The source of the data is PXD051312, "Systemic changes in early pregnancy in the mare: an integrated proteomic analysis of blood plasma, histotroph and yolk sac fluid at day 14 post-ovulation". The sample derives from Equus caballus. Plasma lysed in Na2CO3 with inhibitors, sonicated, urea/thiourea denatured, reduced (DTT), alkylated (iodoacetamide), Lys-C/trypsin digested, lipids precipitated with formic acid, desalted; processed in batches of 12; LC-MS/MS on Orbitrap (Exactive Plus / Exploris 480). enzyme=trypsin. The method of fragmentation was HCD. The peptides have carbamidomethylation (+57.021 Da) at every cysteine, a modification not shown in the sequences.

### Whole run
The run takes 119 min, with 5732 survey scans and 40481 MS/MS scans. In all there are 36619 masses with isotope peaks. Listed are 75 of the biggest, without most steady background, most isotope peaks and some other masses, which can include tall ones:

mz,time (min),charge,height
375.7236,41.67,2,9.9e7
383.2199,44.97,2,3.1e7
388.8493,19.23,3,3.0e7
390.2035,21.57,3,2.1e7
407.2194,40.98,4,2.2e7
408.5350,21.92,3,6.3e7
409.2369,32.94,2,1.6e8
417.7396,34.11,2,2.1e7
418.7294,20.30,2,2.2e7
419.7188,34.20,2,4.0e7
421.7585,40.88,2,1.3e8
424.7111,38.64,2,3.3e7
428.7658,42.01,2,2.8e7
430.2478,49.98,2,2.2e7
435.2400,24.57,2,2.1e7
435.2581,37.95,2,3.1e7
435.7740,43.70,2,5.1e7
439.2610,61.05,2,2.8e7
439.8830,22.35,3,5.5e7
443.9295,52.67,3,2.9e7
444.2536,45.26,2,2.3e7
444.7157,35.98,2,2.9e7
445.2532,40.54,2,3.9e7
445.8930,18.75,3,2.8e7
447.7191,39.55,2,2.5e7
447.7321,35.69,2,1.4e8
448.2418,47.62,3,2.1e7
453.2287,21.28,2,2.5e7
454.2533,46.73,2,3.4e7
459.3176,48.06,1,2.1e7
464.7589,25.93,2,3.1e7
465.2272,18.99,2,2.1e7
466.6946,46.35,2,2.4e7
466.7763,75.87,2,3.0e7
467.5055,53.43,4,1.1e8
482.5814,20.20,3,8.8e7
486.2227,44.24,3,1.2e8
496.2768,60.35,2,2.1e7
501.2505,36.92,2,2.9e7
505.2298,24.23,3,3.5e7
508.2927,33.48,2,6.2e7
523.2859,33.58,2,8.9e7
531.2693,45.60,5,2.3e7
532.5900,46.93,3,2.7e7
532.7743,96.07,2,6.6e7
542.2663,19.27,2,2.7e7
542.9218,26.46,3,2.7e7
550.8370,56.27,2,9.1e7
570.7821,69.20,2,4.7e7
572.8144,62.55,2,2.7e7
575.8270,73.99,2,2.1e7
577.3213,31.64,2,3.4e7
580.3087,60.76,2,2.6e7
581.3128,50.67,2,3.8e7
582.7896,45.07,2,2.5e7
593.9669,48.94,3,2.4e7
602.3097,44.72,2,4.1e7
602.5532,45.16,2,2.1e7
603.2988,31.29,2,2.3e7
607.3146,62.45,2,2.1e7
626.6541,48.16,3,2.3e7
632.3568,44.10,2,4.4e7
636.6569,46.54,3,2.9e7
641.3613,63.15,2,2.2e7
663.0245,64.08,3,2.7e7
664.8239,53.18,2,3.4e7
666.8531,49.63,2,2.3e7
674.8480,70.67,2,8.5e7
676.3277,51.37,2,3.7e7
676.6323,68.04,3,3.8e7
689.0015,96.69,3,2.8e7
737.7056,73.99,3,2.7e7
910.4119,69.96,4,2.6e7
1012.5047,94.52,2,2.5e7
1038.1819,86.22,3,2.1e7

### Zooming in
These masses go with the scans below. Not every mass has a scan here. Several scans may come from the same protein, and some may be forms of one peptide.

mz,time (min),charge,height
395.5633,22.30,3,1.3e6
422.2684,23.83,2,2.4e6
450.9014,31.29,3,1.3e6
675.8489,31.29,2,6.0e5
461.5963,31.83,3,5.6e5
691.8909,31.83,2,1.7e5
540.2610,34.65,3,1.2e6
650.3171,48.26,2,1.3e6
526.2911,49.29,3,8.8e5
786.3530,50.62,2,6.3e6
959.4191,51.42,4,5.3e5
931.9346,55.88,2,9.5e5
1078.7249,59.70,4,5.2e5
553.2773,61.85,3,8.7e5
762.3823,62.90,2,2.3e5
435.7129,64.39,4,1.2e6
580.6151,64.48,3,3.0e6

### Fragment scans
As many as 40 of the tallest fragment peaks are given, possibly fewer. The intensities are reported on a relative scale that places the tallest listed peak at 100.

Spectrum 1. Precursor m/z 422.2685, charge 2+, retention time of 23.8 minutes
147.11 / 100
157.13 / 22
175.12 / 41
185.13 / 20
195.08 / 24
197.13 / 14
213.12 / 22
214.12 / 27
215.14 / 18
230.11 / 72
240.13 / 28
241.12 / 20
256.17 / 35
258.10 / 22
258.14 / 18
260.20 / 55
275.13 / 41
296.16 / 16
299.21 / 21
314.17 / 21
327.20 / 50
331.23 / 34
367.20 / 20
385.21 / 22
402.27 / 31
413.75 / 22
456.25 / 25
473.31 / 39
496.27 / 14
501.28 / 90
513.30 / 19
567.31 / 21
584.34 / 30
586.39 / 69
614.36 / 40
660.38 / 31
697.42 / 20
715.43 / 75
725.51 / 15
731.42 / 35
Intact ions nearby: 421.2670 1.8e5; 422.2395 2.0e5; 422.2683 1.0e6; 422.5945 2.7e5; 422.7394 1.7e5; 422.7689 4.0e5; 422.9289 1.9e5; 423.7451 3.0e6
Annotated peaks: 147.11 (y1 +K), 260.20 (y2 +L), 331.23 (y3 +A), 402.27 (y4 +A), 473.31 (y5 +A), 586.39 (y6 +L), 715.43 (y7 +E), 258.14 (b2 +KE), 513.30 (b5 +LAA), 584.34 (b6 +A), 697.42 (b7 +L), 240.13 (b2-H2O), 241.12 (b2-NH3), 213.12 (b4-NH3^2), 496.27 (b5-NH3), 567.31 (b6-NH3), 413.75 (p-NH3^2), 157.13 (LA-CO internal), 185.13 (LA internal), 214.12 (AAA internal), 256.17 (LAA internal), 296.16 (ELA-H2O internal), 314.17 (ELA internal), 327.20 (LAAA internal), 385.21 (ELAA internal)
What it could be:
  KELAAALK (0.99)

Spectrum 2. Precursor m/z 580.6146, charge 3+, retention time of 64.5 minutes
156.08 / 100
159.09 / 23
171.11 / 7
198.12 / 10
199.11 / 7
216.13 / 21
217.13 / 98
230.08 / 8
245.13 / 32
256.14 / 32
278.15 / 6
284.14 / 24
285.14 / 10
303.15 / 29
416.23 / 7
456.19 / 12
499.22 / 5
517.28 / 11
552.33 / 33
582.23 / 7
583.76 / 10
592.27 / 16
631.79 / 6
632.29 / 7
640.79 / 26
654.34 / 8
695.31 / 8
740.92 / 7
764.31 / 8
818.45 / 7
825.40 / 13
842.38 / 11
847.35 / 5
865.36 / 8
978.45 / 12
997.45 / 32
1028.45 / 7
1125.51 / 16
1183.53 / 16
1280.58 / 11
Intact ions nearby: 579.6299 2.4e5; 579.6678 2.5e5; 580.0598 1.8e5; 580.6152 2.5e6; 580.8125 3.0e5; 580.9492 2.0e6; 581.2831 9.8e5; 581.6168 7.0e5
Annotated peaks: 156.08 (y1 +H), 303.15 (y2 +F), 416.23 (y3 +L), 517.28 (y4 +T), 654.34 (y5 +H), 825.40 (y7 +GN), 997.45 (y9 +GD), 1183.53 (y10 +W), 592.27 (y10^2), 1280.58 (y11 +P), 640.79 (y11^2), 216.13 (b2 +SK), 285.14 (y2-H2O), 583.76 (y10-NH3^2), 631.79 (y11-H2O^2), 198.12 (b2-H2O), 199.11 (b2-NH3), 217.13 (PF-CO internal), 230.08 (GDG internal), 245.13 (PF internal), 256.14 (PW-CO internal), 284.14 (PW internal), 456.19 (PWGD internal), 159.09 (imm. W), 632.29 (y11-H2O^2 13C)
What it could be:
  SKPFPWGDGNHTLFH (0.99)

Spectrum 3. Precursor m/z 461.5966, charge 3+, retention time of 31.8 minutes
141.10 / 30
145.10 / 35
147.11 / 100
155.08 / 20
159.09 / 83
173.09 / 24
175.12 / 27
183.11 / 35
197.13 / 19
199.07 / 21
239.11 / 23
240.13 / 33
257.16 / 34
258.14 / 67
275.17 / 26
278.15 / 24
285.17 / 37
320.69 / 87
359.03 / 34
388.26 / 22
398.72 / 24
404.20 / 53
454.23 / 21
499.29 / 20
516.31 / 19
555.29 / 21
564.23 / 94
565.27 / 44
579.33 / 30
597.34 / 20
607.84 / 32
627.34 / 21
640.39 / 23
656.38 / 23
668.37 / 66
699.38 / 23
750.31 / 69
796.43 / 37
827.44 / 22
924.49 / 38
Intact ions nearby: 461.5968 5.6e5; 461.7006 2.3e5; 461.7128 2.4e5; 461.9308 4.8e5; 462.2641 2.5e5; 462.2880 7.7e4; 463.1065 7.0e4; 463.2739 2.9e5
Annotated peaks: 147.11 (y1 +K), 275.17 (y2 +Q), 388.26 (y3 +I), 516.31 (y4 +Q), 607.84 (y10^2), 656.38 (y11^2 +P), 555.29 (b5), 278.15 (b5^2), 668.37 (b6 +L), 257.16 (y2-H2O), 258.14 (y2-NH3), 499.29 (y4-NH3), 627.34 (y5-NH3), 141.10 (a2), 597.34 (PTREL internal)
What it could be:
  APTRELAQQIQK (0.99)

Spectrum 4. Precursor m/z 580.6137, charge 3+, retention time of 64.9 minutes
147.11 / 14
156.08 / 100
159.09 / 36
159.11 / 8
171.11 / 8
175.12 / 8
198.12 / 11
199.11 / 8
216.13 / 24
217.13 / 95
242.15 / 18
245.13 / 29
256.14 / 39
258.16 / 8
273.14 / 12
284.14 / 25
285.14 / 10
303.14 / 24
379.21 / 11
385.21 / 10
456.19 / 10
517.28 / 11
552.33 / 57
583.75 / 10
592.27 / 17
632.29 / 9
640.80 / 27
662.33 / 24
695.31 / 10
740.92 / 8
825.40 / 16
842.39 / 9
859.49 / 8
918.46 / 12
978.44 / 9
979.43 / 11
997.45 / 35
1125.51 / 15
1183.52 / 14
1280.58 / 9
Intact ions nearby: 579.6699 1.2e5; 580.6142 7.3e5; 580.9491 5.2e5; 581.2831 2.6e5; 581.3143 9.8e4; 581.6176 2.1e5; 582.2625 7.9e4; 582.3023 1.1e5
Same precursor as scan 2 and at about the same time. The peaks in common include that scan's y2, y4, y7, y9, y10, y10^2, y11 and y11^2.
Annotated peaks: 156.08 (y1 +H), 303.14 (y2 +F), 517.28 (y4 +TL), 825.40 (y7 +GNH), 997.45 (y9 +GD), 1183.52 (y10 +W), 592.27 (y10^2), 1280.58 (y11 +P), 640.80 (y11^2), 216.13 (b2 +SK), 285.14 (y2-H2O), 979.43 (y9-H2O), 583.75 (y10-NH3^2), 632.29 (y11-NH3^2), 198.12 (b2-H2O), 199.11 (b2-NH3), 217.13 (PF-CO internal), 245.13 (PF internal), 256.14 (PW-CO internal), 284.14 (PW internal), 456.19 (PWGD internal), 159.09 (imm. W)
What it could be:
  SKPFPWGDGNHTLFH (0.99)

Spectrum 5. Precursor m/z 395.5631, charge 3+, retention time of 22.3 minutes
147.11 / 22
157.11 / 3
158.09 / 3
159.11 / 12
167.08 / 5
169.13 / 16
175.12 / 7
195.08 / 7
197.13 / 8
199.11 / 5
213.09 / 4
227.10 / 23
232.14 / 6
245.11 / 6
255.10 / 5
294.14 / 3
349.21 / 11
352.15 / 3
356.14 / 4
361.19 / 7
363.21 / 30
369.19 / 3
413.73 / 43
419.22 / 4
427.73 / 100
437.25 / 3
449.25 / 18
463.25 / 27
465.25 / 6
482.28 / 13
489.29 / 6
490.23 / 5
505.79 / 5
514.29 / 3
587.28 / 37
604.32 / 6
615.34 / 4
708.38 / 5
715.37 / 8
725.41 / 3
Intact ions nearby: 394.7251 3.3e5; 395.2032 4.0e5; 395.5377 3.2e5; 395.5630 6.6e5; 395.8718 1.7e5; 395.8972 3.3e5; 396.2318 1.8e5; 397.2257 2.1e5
Annotated peaks: 147.11 (y1 +K), 157.11 (b2^2 +RR), 725.41 (b6), 363.21 (b6^2), 427.73 (b7^2 +E), 463.25 (b8^2 +A), 505.79 (y9-H2O^2), 482.28 (b4-NH3), 708.38 (b6-NH3), 419.22 (b7-NH3^2), 199.11 (PE-CO internal), 227.10 (PE internal), 356.14 (PEE internal)
What it could be:
  RRVSPEEAIK (0.98)

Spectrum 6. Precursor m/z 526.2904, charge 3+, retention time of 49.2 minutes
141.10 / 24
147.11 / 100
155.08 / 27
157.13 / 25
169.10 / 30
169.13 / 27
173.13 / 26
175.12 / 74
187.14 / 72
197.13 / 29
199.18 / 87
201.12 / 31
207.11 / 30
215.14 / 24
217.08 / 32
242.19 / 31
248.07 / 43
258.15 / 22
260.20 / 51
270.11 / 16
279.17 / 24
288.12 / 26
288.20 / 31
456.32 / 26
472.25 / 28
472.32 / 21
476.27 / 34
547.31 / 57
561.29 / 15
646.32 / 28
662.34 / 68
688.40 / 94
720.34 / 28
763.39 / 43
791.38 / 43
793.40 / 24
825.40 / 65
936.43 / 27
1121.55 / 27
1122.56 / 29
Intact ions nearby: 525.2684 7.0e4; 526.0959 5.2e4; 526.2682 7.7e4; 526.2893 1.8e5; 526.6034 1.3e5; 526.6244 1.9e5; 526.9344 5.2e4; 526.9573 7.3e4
Annotated peaks: 147.11 (y1 +K), 260.20 (y2 +L), 476.27 (y4 +SE), 547.31 (y5 +A), 662.34 (y6 +D), 825.40 (y7 +Y), 1121.55 (y10 +PAQ), 456.32 (b4), 242.19 (y2-H2O), 936.43 (y8-NH3), 169.13 (b3-H2O^2), 199.18 (a2), 270.11 (ASE-H2O internal), 288.12 (ASE internal), 1122.56 (y10 13C)
What it could be:
  LLKTPAQYDASELK (0.99)

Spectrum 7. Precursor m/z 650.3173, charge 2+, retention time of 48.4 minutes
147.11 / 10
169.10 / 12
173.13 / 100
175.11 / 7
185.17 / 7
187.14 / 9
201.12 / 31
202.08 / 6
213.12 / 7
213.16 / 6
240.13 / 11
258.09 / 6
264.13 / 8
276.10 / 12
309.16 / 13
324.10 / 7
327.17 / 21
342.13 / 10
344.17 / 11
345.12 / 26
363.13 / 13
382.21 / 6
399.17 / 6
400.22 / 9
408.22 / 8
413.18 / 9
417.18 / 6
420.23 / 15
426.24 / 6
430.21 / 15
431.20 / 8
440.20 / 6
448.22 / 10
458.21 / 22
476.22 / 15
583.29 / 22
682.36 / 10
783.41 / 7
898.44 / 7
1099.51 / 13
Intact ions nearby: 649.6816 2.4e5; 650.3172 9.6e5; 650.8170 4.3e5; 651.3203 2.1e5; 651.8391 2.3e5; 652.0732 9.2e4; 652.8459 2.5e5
Annotated peaks: 147.11 (y1 +K), 420.23 (y3 +CI), 583.29 (y4 +Y), 682.36 (y5 +V), 783.41 (y6 +T), 898.44 (y7 +D), 1099.51 (y9 +SN), 201.12 (b2 +SI), 173.13 (a2), 202.08 (SN internal), 324.10 (YC internal)
What it could be:
  SISNDTVYCIK (0.99)

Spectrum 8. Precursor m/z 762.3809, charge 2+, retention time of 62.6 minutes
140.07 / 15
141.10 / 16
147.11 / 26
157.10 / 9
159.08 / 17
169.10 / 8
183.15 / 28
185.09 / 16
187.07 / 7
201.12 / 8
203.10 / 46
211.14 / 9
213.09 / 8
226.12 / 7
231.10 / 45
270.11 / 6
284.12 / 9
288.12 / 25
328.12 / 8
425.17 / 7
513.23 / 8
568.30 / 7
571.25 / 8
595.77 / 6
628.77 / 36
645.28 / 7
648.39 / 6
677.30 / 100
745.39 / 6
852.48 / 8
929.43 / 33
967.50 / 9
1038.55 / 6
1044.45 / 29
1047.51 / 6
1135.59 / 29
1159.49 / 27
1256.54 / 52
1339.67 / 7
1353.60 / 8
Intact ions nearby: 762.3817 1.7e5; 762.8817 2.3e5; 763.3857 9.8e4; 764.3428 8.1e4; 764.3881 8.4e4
Annotated peaks: 147.11 (y1 +K), 648.39 (y6), 852.48 (y8 +GF), 967.50 (y9 +D), 1038.55 (y10 +A), 1135.59 (y11 +P), 568.30 (y11^2), 231.10 (b2 +TE), 288.12 (b3 +G), 213.09 (b2-H2O), 270.11 (b3-H2O), 203.10 (a2), 284.12 (PAD internal)
What it could be:
  TEGTPADGFTVLSTK (0.99)

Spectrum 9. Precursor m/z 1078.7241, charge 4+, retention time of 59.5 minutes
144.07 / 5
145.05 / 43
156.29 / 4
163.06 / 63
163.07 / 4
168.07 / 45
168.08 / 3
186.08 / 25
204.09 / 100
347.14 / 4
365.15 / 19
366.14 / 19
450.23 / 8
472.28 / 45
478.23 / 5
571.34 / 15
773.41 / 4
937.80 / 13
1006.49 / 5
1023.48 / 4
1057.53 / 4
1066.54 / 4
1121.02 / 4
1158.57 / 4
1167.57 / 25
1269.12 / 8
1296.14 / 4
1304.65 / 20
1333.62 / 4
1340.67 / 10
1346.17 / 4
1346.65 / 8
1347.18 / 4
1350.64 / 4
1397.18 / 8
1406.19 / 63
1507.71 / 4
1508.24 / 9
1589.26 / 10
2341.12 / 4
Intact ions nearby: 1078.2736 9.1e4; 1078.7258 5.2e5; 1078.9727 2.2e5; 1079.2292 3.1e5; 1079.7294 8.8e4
Annotated peaks: 472.28 (y4), 571.34 (y5 +V), 773.41 (y7 +SD), 1340.67 (y12), 365.15 (b3 +YSN), 478.23 (b4 +L), 1057.53 (y19-NH3^2), 347.14 (b3-H2O), 1023.48 (b9-H2O), 1158.57 (b21-NH3^2), 450.23 (a4), 144.07 (ox HexNAc fragment), 168.07 (ox HexNAc-2H2O), 186.08 (ox HexNAc-H2O), 204.09 (ox HexNAc), 366.14 (ox HexHexNAc), 937.80 (Y1^3), 1304.65 (Y0^2), 1406.19 (Y1^2), 1507.71 (Y2^2)
What it could be:
  YSNLPLESHN[+1702.5813]ISLTEHSDVPVEK via the M+1 peak (0.90)

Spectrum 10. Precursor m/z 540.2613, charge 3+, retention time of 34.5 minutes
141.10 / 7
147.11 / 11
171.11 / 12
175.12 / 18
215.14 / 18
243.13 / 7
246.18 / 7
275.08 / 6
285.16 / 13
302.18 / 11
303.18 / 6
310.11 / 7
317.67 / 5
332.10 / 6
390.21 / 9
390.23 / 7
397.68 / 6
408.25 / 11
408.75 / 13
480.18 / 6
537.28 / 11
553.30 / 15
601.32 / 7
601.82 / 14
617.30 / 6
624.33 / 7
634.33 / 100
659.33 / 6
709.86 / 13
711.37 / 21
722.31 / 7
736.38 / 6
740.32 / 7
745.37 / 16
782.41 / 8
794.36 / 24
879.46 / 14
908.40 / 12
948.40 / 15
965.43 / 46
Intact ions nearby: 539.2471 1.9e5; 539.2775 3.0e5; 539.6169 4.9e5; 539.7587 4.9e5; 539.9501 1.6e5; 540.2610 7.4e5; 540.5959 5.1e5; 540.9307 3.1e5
Annotated peaks: 147.11 (y1 +K), 246.18 (y2 +V), 390.23 (y4 +GS), 553.30 (y5 +Y), 624.33 (y6 +A), 711.37 (y7 +S), 782.41 (y8 +A), 879.46 (y9 +P), 243.13 (b2 +LE), 740.32 (b7), 908.40 (b9 +PA), 722.31 (b7-H2O), 215.14 (a2), 310.11 (GDH internal)
What it could be:
  LEGDHSTPASAYGSVK (0.99)

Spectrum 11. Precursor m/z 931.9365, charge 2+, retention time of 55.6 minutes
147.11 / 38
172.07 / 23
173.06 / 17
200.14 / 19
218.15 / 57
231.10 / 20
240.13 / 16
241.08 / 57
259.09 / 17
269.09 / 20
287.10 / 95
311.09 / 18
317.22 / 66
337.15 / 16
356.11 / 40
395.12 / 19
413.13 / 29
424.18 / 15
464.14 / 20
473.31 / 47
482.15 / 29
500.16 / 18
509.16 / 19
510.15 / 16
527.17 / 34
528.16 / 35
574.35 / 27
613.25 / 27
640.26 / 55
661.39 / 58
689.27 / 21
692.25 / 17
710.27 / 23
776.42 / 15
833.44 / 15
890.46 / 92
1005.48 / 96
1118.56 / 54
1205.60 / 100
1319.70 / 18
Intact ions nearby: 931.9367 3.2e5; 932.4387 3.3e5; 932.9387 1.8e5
Annotated peaks: 147.11 (y1 +K), 218.15 (y2 +A), 317.22 (y3 +V), 473.31 (y5 +GV), 574.35 (y6 +T), 661.39 (y7 +S), 776.42 (y8 +D), 833.44 (y9 +G), 890.46 (y10 +G), 1005.48 (y11 +D), 1118.56 (y12 +L), 1205.60 (y13 +S), 259.09 (b2 +EE), 200.14 (y2-H2O), 241.08 (b2-H2O), 356.11 (b3-H2O), 413.13 (b4-H2O), 527.17 (b5-H2O), 528.16 (b5-NH3), 640.26 (b6-H2O), 231.10 (a2), 172.07 (GN internal), 173.06 (DG internal), 287.10 (DGN internal)
What it could be:
  EEDGNLSLDGGDSTGVVAK (0.99)

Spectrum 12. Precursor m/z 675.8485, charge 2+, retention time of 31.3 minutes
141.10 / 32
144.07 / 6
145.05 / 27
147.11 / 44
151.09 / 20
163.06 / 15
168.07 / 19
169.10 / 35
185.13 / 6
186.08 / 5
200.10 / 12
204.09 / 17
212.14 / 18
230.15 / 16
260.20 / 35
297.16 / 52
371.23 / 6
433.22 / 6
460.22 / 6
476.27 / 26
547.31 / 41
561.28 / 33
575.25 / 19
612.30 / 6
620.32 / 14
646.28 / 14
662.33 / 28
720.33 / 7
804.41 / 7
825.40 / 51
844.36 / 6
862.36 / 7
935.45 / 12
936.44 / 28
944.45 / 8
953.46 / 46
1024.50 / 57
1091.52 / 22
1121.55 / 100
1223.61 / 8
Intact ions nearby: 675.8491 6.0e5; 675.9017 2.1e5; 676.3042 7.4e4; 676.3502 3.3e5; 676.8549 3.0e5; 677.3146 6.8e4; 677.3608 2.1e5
Relative to scan 6, the neutral mass is about 226.17 Da lighter. Recurring here: scan 6's y1, y2, y4, y5, y6, y7 and y10. Shifted by that mass: scan 6's b4 to 230.15 (b2 here).
Annotated peaks: 147.11 (y1 +K), 260.20 (y2 +L), 476.27 (y4 +SE), 547.31 (y5 +A), 662.33 (y6 +D), 825.40 (y7 +Y), 953.46 (y8 +Q), 1024.50 (y9 +A), 1121.55 (y10 +P), 561.28 (y10^2), 230.15 (b2 +KT), 371.23 (y3-H2O), 935.45 (y8-H2O), 936.44 (y8-NH3), 212.14 (b2-H2O), 944.45 (b9-H2O), 141.10 (PA-CO internal), 169.10 (PA internal), 200.10 (AQ internal), 297.16 (PAQ internal), 460.22 (PAQY internal), 575.25 (PAQYD internal), 646.28 (PAQYDA internal)
What it could be:
  KTPAQYDASELK (0.99)

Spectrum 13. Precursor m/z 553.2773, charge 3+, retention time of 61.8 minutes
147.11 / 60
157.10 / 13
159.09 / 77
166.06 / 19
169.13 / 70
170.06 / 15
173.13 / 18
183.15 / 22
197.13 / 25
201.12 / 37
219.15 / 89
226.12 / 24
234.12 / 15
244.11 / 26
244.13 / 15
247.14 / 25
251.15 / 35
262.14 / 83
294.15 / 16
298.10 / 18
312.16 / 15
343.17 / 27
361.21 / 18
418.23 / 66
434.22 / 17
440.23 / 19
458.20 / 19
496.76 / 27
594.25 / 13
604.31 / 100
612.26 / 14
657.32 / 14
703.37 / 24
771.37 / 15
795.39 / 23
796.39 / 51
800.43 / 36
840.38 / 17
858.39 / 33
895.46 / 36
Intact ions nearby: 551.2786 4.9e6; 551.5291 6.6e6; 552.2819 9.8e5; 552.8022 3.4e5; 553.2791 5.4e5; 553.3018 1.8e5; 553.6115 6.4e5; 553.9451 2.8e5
Annotated peaks: 147.11 (y1 +K), 262.14 (y2 +D), 361.21 (y3 +V), 418.23 (y4 +G), 604.31 (y5 +W), 703.37 (y6 +V), 800.43 (y7 +P), 247.14 (b2 +FV), 657.32 (b5 +IHC), 858.39 (b7 +NS), 244.13 (y2-H2O), 294.15 (y5-NH3^2), 840.38 (b7-H2O), 219.15 (a2), 157.10 (GV internal), 169.13 (PV-CO internal), 197.13 (PV internal), 244.11 (WG internal), 251.15 (IH internal), 298.10 (HC internal), 343.17 (VWG internal), 440.23 (PVWG internal), 458.20 (WGVD internal), 159.09 (imm. W)
What it could be:
  FVIHCNSPVWGVDK (0.99)

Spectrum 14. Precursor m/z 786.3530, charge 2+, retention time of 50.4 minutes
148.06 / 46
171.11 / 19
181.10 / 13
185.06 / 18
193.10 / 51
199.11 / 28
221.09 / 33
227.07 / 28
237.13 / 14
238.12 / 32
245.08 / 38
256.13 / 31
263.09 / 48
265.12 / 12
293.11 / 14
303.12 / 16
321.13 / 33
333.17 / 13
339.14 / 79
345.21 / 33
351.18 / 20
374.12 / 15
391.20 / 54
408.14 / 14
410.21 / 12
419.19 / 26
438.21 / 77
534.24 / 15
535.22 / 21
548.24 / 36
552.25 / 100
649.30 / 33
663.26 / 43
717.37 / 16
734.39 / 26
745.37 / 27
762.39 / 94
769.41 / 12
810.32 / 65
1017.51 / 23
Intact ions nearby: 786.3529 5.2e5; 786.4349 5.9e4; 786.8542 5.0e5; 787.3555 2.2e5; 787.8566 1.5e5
Annotated peaks: 148.06 (y1 +E), 263.09 (y2 +D), 810.32 (y7), 339.14 (b3 +NSH), 438.21 (b4 +V), 552.25 (b5 +N), 649.30 (b6 +P), 762.39 (b7 +L), 1017.51 (b10 +PTG), 245.08 (y2-H2O), 374.12 (y3-H2O), 185.06 (b2-NH3), 321.13 (b3-H2O), 534.24 (b5-H2O), 535.22 (b5-NH3), 745.37 (b7-NH3), 410.21 (a4), 734.39 (a7), 171.11 (PT-CO internal), 181.10 (PT-H2O internal), 193.10 (GY-CO internal), 199.11 (PT internal), 221.09 (GY internal), 237.13 (HV internal), 238.12 (PTG-H2O internal), 256.13 (PTG internal), 265.12 (YE-CO internal), 293.11 (YE internal), 351.18 (HVN internal), 408.14 (YED internal), 419.19 (PTGY internal), 548.24 (PTGYE internal), 663.26 (PTGYED internal)
What it could be:
  NSHVNPLPTGYEDE (0.99)

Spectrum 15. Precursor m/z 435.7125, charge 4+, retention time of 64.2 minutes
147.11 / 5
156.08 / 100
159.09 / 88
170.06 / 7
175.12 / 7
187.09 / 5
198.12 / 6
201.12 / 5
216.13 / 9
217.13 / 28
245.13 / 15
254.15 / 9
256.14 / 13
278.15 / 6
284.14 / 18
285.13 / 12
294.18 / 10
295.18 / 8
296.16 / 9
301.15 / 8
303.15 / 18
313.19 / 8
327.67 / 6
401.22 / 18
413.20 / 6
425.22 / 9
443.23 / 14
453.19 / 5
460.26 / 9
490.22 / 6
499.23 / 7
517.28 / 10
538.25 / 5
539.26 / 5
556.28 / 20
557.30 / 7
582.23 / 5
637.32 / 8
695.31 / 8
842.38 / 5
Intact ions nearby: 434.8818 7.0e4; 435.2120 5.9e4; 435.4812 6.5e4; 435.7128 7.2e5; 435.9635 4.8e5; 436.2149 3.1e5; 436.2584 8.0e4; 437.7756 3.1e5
The same neutral mass as scan 2, in a different charge state and at about the same time. Shared peaks include scan 2's b2, y1, y2 and y4.
Annotated peaks: 156.08 (y1 +H), 303.15 (y2 +F), 517.28 (y4 +TL), 327.67 (y5^2 +H), 413.20 (y7^2 +GN), 499.23 (y9^2 +GD), 216.13 (b2 +SK), 313.19 (b3 +P), 460.26 (b4 +F), 285.13 (y2-H2O), 490.22 (y9-H2O^2), 198.12 (b2-H2O), 295.18 (b3-H2O), 296.16 (b3-NH3), 443.23 (b4-NH3), 217.13 (PF-CO internal), 245.13 (PF internal), 256.14 (PW-CO internal), 284.14 (PW internal), 159.09 (imm. W)
What it could be:
  SKPFPWGDGNHTLFH (0.99)

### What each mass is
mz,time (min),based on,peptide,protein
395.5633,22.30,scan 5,RRVSPEEAIK,EIF2S1
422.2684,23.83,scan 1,KELAAALK,ANXA2
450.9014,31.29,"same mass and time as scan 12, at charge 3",KTPAQYDASELK,ANXA2
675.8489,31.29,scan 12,KTPAQYDASELK,ANXA2
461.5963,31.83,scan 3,APTRELAQQIQK,EIF4A1
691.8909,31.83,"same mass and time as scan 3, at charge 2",APTRELAQQIQK,EIF4A1
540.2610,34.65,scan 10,LEGDHSTPASAYGSVK,ANXA2
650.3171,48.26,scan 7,SISNDTVYCIK,LACTB2
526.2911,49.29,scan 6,LLKTPAQYDASELK,ANXA2
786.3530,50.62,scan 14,NSHVNPLPTGYEDE,COX6A1
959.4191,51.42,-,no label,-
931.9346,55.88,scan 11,EEDGNLSLDGGDSTGVVAK,TRIM28
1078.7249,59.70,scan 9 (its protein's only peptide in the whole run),YSNLPLESHN[+1702.5813]ISLTEHSDVPVEK via the M+1 peak,EMB (rests on one peptide)
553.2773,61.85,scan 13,FVIHCNSPVWGVDK,MACROH2A1
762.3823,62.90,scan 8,TEGTPADGFTVLSTK,MACROH2A1
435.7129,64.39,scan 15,SKPFPWGDGNHTLFH,COX6A1
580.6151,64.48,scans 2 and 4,SKPFPWGDGNHTLFH,COX6A1

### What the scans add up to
- Scans 1, 6, 10 and 12: 4 peptides of Annexin (ANXA2, A0A9L0RJG1). These scans cover residues 69-84, 137-144 and 158-171 of its 395 residues.
- Scans 2, 4, 14 and 15: 2 peptides of Cytochrome c oxidase subunit (COX6A1, F6RVC7). These scans cover residues 158-186 of its 186 residues.
- Scans 8 and 13: 2 peptides of MacroH2A.1 histone (MACROH2A1, A0A3Q2HWE7). These scans cover residues 174-188 and 311-324 of its 411 residues.